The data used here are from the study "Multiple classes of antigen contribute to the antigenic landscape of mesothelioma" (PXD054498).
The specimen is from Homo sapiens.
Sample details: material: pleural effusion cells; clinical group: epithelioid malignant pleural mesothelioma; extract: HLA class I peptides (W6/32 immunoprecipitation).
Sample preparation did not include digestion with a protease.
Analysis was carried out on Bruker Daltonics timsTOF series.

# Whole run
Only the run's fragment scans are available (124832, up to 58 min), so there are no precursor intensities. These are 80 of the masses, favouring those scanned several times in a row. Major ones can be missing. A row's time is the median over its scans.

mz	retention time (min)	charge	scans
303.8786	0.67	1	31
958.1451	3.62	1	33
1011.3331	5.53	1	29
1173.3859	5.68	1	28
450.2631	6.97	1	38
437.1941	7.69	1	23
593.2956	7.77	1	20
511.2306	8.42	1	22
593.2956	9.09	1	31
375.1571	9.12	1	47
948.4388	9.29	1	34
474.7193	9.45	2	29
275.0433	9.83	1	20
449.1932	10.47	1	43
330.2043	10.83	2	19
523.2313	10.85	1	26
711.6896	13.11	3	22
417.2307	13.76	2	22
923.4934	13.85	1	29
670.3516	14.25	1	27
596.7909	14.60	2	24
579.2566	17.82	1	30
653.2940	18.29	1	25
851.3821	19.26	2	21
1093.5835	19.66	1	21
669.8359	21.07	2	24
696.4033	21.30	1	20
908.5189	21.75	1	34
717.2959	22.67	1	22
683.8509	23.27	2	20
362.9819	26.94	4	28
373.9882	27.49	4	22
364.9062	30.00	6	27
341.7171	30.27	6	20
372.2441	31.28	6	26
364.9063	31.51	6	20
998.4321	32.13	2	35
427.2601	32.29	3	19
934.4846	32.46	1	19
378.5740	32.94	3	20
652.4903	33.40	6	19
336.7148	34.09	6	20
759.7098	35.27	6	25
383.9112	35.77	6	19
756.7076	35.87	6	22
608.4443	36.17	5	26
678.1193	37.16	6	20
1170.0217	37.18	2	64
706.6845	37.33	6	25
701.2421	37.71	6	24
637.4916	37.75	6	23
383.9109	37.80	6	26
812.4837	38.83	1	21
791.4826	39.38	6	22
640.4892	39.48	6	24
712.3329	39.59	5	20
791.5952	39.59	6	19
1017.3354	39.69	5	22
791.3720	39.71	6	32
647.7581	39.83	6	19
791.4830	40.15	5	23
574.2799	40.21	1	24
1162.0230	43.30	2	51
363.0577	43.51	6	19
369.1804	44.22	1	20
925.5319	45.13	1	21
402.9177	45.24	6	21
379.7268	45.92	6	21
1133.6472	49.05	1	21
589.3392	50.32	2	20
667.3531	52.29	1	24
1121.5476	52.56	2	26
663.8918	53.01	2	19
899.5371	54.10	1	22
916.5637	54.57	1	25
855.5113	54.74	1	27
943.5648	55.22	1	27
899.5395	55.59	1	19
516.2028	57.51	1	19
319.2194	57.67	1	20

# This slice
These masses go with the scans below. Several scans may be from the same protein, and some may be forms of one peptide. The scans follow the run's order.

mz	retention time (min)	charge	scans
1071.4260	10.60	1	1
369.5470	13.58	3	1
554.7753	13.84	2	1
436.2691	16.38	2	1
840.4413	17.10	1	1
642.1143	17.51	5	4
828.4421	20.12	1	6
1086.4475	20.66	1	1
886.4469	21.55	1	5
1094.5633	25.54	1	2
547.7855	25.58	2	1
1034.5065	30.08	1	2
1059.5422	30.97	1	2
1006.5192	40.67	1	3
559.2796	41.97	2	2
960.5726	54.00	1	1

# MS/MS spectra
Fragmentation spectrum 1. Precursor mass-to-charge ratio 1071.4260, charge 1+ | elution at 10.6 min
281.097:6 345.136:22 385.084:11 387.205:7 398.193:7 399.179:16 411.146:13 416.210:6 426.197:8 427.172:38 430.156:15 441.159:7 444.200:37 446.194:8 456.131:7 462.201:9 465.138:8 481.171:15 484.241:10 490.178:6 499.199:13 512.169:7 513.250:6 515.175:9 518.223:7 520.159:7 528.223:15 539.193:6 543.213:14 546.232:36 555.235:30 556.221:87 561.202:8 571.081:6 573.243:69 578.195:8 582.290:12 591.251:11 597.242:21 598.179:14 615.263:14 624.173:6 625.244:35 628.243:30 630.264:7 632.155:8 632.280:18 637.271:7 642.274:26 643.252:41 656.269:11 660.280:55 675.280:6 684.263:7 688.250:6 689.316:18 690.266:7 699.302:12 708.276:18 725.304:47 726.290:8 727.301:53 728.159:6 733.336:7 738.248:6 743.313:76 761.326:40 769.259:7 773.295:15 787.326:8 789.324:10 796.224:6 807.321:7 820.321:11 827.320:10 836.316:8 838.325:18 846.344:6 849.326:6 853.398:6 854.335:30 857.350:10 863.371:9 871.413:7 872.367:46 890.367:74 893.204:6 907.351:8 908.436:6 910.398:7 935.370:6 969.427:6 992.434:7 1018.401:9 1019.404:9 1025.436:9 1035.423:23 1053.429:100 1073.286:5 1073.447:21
Sequences that fit:
  QSEVESTEY	high
Source protein: Caprin-1 (CAPRIN1, Q14444)
Marked peaks: 499.199 -> y_4; 628.243 -> y_5; 727.301 -> y_6; 345.136 -> b_3; 444.200 -> b_4; 573.243 -> b_5; 660.280 -> b_6; 761.326 -> b_7; 890.367 -> b_8; 838.325 -> y_7-H2O; 426.197 -> b_4-H2O; 427.172 -> b_4-NH3; 555.235 -> b_5-H2O; 556.221 -> b_5-NH3; 642.274 -> b_6-H2O; 643.252 -> b_6-NH3; 743.313 -> b_7-H2O; 872.367 -> b_8-H2O; 416.210 -> a_4; 632.280 -> a_6; 733.336 -> a_7; 1053.429 -> parent-H2O

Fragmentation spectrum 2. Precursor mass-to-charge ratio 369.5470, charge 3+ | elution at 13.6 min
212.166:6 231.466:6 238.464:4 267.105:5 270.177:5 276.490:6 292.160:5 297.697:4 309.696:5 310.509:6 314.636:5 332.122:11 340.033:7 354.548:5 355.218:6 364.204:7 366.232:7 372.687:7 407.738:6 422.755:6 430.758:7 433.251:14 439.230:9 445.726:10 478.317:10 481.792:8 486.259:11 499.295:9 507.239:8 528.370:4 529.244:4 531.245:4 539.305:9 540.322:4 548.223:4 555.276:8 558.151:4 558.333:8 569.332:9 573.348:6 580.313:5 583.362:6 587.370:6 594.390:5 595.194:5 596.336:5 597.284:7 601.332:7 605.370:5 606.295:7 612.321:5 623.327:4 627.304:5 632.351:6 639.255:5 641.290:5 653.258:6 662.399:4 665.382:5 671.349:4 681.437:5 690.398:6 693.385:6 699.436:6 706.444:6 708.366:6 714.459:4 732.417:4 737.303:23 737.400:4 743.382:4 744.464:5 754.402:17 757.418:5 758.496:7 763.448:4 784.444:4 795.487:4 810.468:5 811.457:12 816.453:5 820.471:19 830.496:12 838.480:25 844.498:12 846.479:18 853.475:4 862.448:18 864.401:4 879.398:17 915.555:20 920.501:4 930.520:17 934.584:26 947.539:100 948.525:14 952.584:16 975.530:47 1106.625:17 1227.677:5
Sequences that fit:
  LYRLQLGML	high
Source protein: Sushi repeat-containing protein SRPX (SRPX, P78539)
Marked peaks: 830.496 -> y_7; 433.251 -> b_3; 844.498 -> b_7; 422.755 -> b_7^2; 975.530 -> b_8; 947.539 -> a_8; 1106.625 -> parent

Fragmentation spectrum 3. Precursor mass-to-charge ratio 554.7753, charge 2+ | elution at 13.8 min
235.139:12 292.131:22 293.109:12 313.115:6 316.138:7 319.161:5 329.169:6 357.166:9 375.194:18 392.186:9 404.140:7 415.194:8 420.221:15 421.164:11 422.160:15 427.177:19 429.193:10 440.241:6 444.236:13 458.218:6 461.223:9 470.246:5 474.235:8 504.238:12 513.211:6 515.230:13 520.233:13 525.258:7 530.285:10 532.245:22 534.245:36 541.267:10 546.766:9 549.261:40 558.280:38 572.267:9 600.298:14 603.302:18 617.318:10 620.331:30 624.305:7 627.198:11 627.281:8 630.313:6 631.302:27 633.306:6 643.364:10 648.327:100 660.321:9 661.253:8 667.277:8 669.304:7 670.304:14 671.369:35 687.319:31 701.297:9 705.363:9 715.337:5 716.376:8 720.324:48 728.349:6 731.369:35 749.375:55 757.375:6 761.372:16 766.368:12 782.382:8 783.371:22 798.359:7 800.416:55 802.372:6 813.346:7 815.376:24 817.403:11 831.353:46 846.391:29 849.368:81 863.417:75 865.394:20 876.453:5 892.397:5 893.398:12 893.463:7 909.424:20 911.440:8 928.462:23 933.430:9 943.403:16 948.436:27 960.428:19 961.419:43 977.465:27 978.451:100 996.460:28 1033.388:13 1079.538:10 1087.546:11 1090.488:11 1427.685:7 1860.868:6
Sequences that fit:
  KYQEVTNNL	high
Source protein: Caprin-1 (CAPRIN1, Q14444)
Marked peaks: 461.223 -> y_4; 817.403 -> y_7; 420.221 -> b_3; 549.261 -> b_4; 648.327 -> b_5; 749.375 -> b_6; 375.194 -> b_6^2; 863.417 -> b_7; 977.465 -> b_8; 630.313 -> b_5-H2O; 631.302 -> b_5-NH3; 731.369 -> b_6-H2O; 846.391 -> b_7-NH3; 960.428 -> b_8-NH3; 620.331 -> a_5; 421.164 -> int YQE; 458.218 -> int QEVT; 520.233 -> int YQEV

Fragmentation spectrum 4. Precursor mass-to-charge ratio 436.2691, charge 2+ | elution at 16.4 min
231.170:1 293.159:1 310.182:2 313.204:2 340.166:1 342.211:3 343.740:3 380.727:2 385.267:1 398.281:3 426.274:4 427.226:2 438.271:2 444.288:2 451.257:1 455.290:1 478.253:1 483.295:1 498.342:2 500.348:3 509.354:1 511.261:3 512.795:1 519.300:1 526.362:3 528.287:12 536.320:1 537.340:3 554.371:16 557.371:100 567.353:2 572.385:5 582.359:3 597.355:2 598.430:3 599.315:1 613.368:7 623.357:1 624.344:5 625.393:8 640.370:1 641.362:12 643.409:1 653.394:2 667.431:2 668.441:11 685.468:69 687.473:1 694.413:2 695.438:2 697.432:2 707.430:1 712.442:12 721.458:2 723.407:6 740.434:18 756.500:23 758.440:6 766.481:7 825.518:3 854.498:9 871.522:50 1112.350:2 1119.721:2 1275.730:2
Sequences that fit:
  DAKGRIVL	very high
Source protein: Aryl hydrocarbon receptor (AHR, P35869)
Marked peaks: 231.170 -> y_2; 500.348 -> y_4; 557.371 -> y_5; 685.468 -> y_6; 756.500 -> y_7; 528.287 -> b_5; 641.362 -> b_6; 740.434 -> b_7; 668.441 -> y_6-NH3; 511.261 -> b_5-NH3; 623.357 -> b_6-H2O; 624.344 -> b_6-NH3; 723.407 -> b_7-NH3; 613.368 -> a_6; 712.442 -> a_7; 871.522 -> parent; 426.274 -> int GRIV

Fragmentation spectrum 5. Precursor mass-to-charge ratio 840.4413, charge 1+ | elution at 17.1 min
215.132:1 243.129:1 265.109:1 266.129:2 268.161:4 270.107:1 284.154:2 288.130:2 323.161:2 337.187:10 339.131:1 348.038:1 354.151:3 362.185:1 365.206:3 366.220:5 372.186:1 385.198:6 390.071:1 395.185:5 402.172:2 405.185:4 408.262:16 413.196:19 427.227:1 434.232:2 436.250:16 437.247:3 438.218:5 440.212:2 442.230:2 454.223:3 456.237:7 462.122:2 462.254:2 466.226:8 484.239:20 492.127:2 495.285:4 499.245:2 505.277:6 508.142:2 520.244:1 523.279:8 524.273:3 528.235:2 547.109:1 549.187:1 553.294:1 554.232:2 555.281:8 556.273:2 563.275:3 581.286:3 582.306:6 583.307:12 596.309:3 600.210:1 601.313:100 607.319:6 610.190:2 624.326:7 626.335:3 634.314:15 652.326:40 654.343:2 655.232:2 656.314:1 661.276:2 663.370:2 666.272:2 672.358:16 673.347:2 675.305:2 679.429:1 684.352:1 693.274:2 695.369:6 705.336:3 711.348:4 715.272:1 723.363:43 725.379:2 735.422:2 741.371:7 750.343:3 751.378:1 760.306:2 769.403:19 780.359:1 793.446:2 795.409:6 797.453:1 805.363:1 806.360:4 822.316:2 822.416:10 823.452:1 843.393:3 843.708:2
Sequences that fit:
  APAPVSEAV	very high
Source protein: Calpastatin (CAST, P20810)
Marked peaks: 405.185 -> y_4; 601.313 -> y_6; 672.358 -> y_7; 769.403 -> y_8; 337.187 -> b_4; 436.250 -> b_5; 523.279 -> b_6; 652.326 -> b_7; 723.363 -> b_8; 583.307 -> y_6-H2O; 654.343 -> y_7-H2O; 751.378 -> y_8-H2O; 505.277 -> b_6-H2O; 634.314 -> b_7-H2O; 705.336 -> b_8-H2O; 408.262 -> a_5; 495.285 -> a_6; 624.326 -> a_7; 695.369 -> a_8; 822.416 -> parent-H2O; 268.161 -> int APV; 284.154 -> int PVS; 413.196 -> int PVSE; 484.239 -> int PVSEA; 581.286 -> int PAPVSE; 437.247 -> b_5 13C; 524.273 -> b_6 13C

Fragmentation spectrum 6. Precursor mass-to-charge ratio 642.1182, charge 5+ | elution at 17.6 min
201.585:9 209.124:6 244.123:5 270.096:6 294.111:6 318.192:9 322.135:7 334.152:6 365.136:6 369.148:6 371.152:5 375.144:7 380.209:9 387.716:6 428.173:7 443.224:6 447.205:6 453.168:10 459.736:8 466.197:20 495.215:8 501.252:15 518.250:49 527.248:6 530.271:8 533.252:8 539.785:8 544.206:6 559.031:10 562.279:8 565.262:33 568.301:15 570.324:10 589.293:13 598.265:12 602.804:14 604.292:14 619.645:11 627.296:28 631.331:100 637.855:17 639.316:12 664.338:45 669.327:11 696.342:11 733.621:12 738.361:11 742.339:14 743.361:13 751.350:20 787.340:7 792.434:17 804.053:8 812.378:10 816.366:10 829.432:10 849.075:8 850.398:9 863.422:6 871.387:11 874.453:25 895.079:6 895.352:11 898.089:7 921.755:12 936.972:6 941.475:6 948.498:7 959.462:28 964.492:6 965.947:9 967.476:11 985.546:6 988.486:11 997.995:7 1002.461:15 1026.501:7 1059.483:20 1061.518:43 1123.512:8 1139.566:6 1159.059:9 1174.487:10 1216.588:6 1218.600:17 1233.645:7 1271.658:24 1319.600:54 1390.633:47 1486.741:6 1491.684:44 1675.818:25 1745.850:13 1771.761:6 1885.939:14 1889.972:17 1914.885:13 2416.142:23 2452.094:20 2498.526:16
Sequences that fit: not identified

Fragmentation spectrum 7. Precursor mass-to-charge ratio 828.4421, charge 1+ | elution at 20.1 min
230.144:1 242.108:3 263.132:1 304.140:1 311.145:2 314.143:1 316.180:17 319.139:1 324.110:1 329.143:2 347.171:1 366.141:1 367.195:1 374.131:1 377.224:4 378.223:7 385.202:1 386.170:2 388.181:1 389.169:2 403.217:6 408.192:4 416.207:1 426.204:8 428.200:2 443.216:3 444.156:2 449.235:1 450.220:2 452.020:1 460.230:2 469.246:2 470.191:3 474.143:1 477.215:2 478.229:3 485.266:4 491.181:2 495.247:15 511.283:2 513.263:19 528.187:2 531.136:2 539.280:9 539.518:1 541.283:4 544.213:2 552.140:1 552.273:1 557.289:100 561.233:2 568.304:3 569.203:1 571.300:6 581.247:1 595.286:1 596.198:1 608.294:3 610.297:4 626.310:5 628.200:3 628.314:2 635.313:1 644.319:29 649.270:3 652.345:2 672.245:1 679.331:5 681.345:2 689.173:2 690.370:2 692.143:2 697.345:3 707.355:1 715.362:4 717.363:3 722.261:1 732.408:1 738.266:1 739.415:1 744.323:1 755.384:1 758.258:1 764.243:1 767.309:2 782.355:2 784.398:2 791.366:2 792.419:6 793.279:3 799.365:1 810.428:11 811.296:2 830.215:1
Sequences that fit:
  IASPGSPSL	very high
Source protein: Tensin-1 (TNS1, Q9HBL0)
Marked peaks: 316.180 -> y_3; 403.217 -> y_4; 460.230 -> y_5; 557.289 -> y_6; 644.319 -> y_7; 715.362 -> y_8; 513.263 -> b_6; 610.297 -> b_7; 697.345 -> b_8; 385.202 -> y_4-H2O; 539.280 -> y_6-H2O; 626.310 -> y_7-H2O; 495.247 -> b_6-H2O; 679.331 -> b_8-H2O; 485.266 -> a_6; 810.428 -> parent-H2O; 242.108 -> int SPG; 329.143 -> int SPGS

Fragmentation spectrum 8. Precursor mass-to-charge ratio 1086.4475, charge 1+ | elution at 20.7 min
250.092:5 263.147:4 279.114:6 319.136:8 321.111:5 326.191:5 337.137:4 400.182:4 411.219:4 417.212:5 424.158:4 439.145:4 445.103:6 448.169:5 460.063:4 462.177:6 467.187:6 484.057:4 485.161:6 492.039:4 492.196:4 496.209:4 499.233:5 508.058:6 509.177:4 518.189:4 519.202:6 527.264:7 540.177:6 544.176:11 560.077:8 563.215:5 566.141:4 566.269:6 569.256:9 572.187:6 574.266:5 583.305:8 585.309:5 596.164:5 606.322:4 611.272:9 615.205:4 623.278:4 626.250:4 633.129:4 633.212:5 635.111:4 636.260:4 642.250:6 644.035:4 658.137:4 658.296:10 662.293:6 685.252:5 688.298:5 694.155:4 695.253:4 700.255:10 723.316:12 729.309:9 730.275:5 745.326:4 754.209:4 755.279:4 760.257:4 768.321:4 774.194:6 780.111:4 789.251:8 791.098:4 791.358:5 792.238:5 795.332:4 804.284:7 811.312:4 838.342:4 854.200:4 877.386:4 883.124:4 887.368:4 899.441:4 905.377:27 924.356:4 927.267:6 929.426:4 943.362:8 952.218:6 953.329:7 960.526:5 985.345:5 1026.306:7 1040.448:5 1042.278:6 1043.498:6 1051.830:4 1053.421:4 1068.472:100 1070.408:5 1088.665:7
Sequences that fit:
  FTDAGFEHY	very high
Source protein: Dual specificity protein phosphatase CDC14A (CDC14A, Q9UNH5)
Marked peaks: 319.136 -> y_2; 448.169 -> y_3; 723.316 -> y_6; 838.342 -> y_7; 492.196 -> b_5; 768.321 -> b_7; 905.377 -> b_8; 887.368 -> b_8-H2O; 877.386 -> a_8; 1068.472 -> parent-H2O

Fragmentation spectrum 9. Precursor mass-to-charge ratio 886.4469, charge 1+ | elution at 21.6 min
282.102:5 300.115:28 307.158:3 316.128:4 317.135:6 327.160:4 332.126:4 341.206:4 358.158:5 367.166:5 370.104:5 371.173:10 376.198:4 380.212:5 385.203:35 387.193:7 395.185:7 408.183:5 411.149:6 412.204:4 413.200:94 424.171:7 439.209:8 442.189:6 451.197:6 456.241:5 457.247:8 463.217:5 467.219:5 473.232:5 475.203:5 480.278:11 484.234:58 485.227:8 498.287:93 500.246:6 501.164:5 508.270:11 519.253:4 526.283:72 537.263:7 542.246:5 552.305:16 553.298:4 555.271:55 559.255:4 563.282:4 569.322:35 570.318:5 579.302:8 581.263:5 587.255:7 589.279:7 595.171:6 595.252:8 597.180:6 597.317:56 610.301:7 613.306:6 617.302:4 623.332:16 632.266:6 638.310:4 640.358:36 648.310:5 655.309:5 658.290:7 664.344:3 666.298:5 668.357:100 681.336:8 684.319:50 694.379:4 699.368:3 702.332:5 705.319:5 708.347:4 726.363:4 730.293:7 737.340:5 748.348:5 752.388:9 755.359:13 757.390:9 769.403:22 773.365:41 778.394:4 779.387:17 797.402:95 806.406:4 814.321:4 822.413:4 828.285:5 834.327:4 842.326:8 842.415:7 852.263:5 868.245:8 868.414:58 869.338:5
Sequences that fit:
  LPSDIAAEA	very high
Source protein: ATP-dependent RNA helicase DDX24 (DDX24, Q9GZR7)
Marked peaks: 589.279 -> y_6; 773.365 -> y_8; 413.200 -> b_4; 526.283 -> b_5; 597.317 -> b_6; 668.357 -> b_7; 797.402 -> b_8; 456.241 -> y_5-H2O; 755.359 -> y_8-H2O; 508.270 -> b_5-H2O; 779.387 -> b_8-H2O; 385.203 -> a_4; 498.287 -> a_5; 569.322 -> a_6; 640.358 -> a_7; 769.403 -> a_8; 282.102 -> int PSD-H2O; 300.115 -> int PSD; 484.234 -> int PSDIA; 555.271 -> int PSDIAA; 570.318 -> a_6 13C

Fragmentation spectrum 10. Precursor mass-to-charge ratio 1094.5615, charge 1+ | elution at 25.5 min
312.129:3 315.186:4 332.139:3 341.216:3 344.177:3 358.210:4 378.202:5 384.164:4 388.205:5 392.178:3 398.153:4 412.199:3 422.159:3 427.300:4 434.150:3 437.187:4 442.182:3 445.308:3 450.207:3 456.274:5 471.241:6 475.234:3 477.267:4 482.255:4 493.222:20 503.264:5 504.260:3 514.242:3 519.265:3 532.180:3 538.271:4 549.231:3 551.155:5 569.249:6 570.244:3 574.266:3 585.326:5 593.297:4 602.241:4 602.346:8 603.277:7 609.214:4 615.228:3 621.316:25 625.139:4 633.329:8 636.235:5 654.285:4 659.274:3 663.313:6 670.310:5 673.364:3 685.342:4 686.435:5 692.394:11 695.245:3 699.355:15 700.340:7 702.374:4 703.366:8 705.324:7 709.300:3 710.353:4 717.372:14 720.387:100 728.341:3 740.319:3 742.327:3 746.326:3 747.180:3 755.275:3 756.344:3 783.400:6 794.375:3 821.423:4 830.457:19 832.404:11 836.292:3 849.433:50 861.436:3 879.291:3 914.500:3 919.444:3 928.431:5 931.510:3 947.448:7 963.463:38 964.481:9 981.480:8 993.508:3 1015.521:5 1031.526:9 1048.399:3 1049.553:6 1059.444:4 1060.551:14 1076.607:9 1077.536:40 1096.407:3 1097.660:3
Sequences that fit:
  TYLDKVENI	very high
Source protein: Antiviral innate immune response effector IFIT1 (IFIT1, P09914)
Marked peaks: 602.346 -> y_5; 717.372 -> y_6; 830.457 -> y_7; 993.508 -> y_8; 378.202 -> b_3; 493.222 -> b_4; 621.316 -> b_5; 720.387 -> b_6; 849.433 -> b_7; 963.463 -> b_8; 585.326 -> y_5-NH3; 699.355 -> y_6-H2O; 700.340 -> y_6-NH3; 702.374 -> b_6-H2O; 703.366 -> b_6-NH3; 832.404 -> b_7-NH3; 692.394 -> a_6; 821.423 -> a_7; 1077.536 -> parent-NH3; 392.178 -> int YLD; 456.274 -> int LDKV; 964.481 -> b_8 13C

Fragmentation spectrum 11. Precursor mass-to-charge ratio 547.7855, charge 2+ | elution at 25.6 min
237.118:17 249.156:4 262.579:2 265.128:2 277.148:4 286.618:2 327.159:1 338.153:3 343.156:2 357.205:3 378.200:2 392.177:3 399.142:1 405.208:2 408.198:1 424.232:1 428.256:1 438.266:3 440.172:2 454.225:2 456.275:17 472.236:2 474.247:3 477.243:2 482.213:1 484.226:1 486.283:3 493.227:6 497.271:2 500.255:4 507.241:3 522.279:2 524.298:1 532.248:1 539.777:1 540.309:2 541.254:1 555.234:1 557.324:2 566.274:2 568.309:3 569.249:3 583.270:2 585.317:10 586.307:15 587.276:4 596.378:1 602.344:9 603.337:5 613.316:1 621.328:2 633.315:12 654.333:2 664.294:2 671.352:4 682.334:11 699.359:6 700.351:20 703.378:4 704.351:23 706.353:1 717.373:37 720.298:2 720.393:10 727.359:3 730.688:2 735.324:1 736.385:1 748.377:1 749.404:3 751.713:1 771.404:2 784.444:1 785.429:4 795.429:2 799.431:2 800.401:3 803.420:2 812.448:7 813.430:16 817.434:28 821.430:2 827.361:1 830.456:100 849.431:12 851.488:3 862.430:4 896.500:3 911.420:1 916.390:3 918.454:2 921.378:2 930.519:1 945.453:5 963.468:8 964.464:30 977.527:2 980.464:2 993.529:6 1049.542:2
The same neutral mass as scan 10, at another charge and at about the same time. The peaks in common include scan 10's b_5, b_6, b_7, b_8, y_5, y_6, y_7 and y_8.
Sequences that fit:
  TYLDKVENI	very high
Source protein: Antiviral innate immune response effector IFIT1 (IFIT1, P09914)
Marked peaks: 474.247 -> y_4; 602.344 -> y_5; 717.373 -> y_6; 830.456 -> y_7; 993.529 -> y_8; 497.271 -> y_8^2; 378.200 -> b_3; 493.227 -> b_4; 621.328 -> b_5; 720.393 -> b_6; 849.431 -> b_7; 963.468 -> b_8; 585.317 -> y_5-NH3; 699.359 -> y_6-H2O; 700.351 -> y_6-NH3; 812.448 -> y_7-H2O; 813.430 -> y_7-NH3; 703.378 -> b_6-NH3; 945.453 -> b_8-H2O; 237.118 -> a_2; 821.430 -> a_7; 249.156 -> int YL-CO; 277.148 -> int YL; 343.156 -> int VEN; 392.177 -> int YLD; 456.275 -> int LDKV; 472.236 -> int DKVE; 603.337 -> y_5 13C

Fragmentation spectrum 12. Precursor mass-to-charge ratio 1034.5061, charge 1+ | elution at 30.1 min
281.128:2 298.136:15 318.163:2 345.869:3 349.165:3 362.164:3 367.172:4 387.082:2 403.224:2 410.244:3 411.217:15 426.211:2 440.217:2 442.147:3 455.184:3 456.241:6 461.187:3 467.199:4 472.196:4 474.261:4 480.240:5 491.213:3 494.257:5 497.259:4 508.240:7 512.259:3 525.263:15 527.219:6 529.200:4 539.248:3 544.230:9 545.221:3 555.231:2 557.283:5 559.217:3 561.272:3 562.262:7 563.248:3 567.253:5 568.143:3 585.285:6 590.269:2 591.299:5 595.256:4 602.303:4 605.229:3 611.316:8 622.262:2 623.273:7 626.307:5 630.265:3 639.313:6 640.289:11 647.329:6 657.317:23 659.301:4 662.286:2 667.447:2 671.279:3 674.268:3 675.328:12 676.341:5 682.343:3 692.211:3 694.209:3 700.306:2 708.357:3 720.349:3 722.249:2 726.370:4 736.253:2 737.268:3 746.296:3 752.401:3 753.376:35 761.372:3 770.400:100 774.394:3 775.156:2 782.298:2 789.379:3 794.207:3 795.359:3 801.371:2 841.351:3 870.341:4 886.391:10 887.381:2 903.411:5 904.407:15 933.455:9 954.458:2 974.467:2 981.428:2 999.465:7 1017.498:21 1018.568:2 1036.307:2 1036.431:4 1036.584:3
Sequences that fit:
  TYPAELNNI	very high
Source protein: Aryl hydrocarbon receptor (AHR, P35869)
Marked peaks: 602.303 -> y_5; 770.400 -> y_7; 933.455 -> y_8; 362.164 -> b_3; 562.262 -> b_5; 675.328 -> b_6; 789.379 -> b_7; 903.411 -> b_8; 456.241 -> y_4-NH3; 585.285 -> y_5-NH3; 752.401 -> y_7-H2O; 753.376 -> y_7-NH3; 544.230 -> b_5-H2O; 657.317 -> b_6-H2O; 886.391 -> b_8-NH3; 647.329 -> a_6; 761.372 -> a_7; 1017.498 -> parent-NH3; 298.136 -> int PAE; 411.217 -> int PAEL; 525.263 -> int PAELN; 676.341 -> b_6 13C; 887.381 -> b_8-NH3 13C

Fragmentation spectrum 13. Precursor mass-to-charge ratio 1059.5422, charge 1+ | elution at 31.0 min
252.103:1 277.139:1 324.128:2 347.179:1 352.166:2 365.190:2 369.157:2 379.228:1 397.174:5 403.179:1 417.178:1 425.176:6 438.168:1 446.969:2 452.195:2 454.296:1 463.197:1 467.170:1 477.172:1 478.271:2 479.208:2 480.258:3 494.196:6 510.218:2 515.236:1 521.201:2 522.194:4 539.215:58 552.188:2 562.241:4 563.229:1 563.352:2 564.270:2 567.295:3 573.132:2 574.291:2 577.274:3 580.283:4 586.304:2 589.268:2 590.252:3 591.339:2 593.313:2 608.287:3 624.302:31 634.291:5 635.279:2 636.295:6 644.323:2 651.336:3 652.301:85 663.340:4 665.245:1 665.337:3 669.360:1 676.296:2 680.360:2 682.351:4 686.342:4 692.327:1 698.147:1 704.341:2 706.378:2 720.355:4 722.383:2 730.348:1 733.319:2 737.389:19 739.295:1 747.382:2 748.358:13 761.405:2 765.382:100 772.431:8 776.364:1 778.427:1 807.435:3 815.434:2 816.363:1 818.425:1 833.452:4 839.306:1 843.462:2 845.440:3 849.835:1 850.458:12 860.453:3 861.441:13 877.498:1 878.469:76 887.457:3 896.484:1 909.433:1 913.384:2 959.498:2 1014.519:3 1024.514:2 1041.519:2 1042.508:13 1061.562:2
Sequences that fit:
  TADHNLLLY	very high
Source protein: Transducin beta-like protein 3 (TBL3, Q12788)
Marked peaks: 772.431 -> y_6; 887.457 -> y_7; 425.176 -> b_4; 539.215 -> b_5; 652.301 -> b_6; 765.382 -> b_7; 878.469 -> b_8; 522.194 -> b_5-NH3; 634.291 -> b_6-H2O; 635.279 -> b_6-NH3; 748.358 -> b_7-NH3; 860.453 -> b_8-H2O; 861.441 -> b_8-NH3; 397.174 -> a_4; 624.302 -> a_6; 737.389 -> a_7; 1042.508 -> parent-NH3; 252.103 -> int HN; 324.128 -> int ADH; 365.190 -> int HNL; 438.168 -> int ADHN; 454.296 -> int NLLL; 478.271 -> int HNLL

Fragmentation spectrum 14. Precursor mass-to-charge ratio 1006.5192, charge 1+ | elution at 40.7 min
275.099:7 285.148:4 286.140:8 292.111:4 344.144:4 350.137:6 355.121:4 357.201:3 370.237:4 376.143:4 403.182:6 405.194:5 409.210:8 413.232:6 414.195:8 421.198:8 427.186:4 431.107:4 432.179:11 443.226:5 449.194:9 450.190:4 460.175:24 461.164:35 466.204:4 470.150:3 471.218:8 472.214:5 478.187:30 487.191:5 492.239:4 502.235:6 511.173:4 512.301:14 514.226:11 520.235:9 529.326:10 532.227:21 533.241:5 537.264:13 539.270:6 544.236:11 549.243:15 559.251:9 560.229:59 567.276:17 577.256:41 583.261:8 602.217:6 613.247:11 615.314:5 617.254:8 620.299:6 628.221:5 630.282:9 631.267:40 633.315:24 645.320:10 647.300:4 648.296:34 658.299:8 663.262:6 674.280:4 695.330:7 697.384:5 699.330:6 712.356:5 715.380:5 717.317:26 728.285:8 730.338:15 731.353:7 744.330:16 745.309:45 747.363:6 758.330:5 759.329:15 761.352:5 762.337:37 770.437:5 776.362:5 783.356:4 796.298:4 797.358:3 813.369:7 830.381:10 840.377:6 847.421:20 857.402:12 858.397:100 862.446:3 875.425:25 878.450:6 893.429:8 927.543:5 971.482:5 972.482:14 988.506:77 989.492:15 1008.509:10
Sequences that fit:
  QYGEVANLL	very high
Source protein: Vacuolar protein sorting-associated protein 53 homolog (VPS53, Q5VIR6)
Marked peaks: 529.326 -> y_5; 715.380 -> y_7; 878.450 -> y_8; 478.187 -> b_4; 577.256 -> b_5; 648.296 -> b_6; 762.337 -> b_7; 875.425 -> b_8; 413.232 -> y_4-NH3; 512.301 -> y_5-NH3; 697.384 -> y_7-H2O; 460.175 -> b_4-H2O; 461.164 -> b_4-NH3; 559.251 -> b_5-H2O; 560.229 -> b_5-NH3; 630.282 -> b_6-H2O; 631.267 -> b_6-NH3; 744.330 -> b_7-H2O; 745.309 -> b_7-NH3; 857.402 -> b_8-H2O; 858.397 -> b_8-NH3; 450.190 -> a_4; 620.299 -> a_6; 847.421 -> a_8; 988.506 -> parent-H2O; 989.492 -> parent-NH3; 285.148 -> int VAN; 286.140 -> int GEV; 414.195 -> int EVAN; 449.194 -> int YGEV

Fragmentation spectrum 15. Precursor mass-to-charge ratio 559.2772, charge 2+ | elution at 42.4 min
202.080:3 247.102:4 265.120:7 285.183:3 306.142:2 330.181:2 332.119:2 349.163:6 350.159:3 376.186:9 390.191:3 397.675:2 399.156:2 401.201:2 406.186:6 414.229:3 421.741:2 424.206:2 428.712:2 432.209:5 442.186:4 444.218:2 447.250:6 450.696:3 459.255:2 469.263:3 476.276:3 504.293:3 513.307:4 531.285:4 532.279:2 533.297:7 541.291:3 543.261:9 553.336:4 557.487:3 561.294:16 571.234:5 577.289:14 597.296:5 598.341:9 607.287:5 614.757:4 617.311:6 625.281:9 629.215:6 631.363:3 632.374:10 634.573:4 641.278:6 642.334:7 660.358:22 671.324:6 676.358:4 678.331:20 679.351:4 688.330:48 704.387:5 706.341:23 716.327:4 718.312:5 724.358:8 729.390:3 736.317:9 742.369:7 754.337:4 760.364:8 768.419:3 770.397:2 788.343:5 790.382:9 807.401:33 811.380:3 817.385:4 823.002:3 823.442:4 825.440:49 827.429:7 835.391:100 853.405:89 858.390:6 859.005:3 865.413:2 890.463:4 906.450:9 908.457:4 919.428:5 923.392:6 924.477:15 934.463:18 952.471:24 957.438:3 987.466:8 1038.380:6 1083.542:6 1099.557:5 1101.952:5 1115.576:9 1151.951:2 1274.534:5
Sequences that fit:
  EYGKVEFVF	very high
Source protein: Tensin-1 (TNS1, Q9HBL0)
Marked peaks: 768.419 -> y_6; 825.440 -> y_7; 577.289 -> b_5; 706.341 -> b_6; 853.405 -> b_7; 952.471 -> b_8; 332.119 -> b_3-H2O; 688.330 -> b_6-H2O; 835.391 -> b_7-H2O; 934.463 -> b_8-H2O; 265.120 -> a_2; 678.331 -> a_6; 924.477 -> a_8; 376.186 -> int VEF; 414.229 -> int GKVE

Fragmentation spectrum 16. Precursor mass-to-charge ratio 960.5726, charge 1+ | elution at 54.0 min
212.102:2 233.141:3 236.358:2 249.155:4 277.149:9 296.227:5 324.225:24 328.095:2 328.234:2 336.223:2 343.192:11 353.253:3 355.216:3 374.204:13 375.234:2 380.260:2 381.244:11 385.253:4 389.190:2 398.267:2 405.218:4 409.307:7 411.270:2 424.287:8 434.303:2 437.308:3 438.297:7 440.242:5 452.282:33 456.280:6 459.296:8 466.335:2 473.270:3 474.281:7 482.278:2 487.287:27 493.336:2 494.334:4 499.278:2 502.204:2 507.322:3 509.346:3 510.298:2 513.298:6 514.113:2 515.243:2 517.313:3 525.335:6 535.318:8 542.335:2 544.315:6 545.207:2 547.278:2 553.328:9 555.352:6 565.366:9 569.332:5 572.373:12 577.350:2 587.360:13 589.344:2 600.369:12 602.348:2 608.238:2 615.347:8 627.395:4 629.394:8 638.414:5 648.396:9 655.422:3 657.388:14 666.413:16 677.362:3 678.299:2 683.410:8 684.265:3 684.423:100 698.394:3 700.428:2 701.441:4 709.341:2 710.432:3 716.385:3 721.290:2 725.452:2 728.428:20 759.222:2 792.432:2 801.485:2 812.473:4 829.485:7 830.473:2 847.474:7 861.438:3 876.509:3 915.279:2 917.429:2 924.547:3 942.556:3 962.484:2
Sequences that fit:
  IYPLLGATL	very high
Source protein: RNA N(6)-adenosine-methyltransferase METTL16 (METTL16, Q86W50)
Marked peaks: 233.141 -> y_2; 474.281 -> y_5; 587.360 -> y_6; 684.423 -> y_7; 847.474 -> y_8; 277.149 -> b_2; 374.204 -> b_3; 487.287 -> b_4; 600.369 -> b_5; 657.388 -> b_6; 728.428 -> b_7; 829.485 -> b_8; 343.192 -> y_4-H2O; 456.280 -> y_5-H2O; 666.413 -> y_7-H2O; 710.432 -> b_7-H2O; 249.155 -> a_2; 459.296 -> a_4; 572.373 -> a_5; 629.394 -> a_6; 700.428 -> a_7; 801.485 -> a_8; 942.556 -> parent-H2O; 324.225 -> int PLL; 381.244 -> int PLLG; 452.282 -> int PLLGA; 553.328 -> int PLLGAT

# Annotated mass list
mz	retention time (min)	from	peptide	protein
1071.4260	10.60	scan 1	QSEVESTEY	CAPRIN1
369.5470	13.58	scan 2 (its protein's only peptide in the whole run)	LYRLQLGML	SRPX (rests on one peptide)
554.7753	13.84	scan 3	KYQEVTNNL	CAPRIN1
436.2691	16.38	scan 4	DAKGRIVL	AHR
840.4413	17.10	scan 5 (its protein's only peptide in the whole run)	APAPVSEAV	CAST (rests on one peptide)
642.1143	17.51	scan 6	not assigned	-
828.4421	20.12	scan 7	IASPGSPSL	TNS1
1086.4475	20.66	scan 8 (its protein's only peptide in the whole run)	FTDAGFEHY	CDC14A (rests on one peptide)
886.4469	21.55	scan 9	LPSDIAAEA	DDX24
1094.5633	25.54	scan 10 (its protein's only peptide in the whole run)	TYLDKVENI	IFIT1 (rests on one peptide)
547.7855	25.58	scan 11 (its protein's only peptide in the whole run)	TYLDKVENI	IFIT1 (rests on one peptide)
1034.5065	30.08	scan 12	TYPAELNNI	AHR
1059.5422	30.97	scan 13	TADHNLLLY	TBL3
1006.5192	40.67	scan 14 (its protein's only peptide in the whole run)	QYGEVANLL	VPS53 (rests on one peptide)
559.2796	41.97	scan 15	EYGKVEFVF	TNS1
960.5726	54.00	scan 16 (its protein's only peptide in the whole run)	IYPLLGATL	METTL16 (rests on one peptide)

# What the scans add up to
- Scans 1 and 3: 2 peptides of Caprin-1 (CAPRIN1, Q14444). These scans cover residues 98-106 and 286-294 of its 709 residues.
- Scans 4 and 12: 2 peptides of Aryl hydrocarbon receptor (AHR, P35869). These scans cover residues 301-308 and 810-818 of its 848 residues.
- Scans 7 and 15: 2 peptides of Tensin-1 (TNS1, Q9HBL0). These scans cover residues 421-429 and 1396-1404 of its 1839 residues.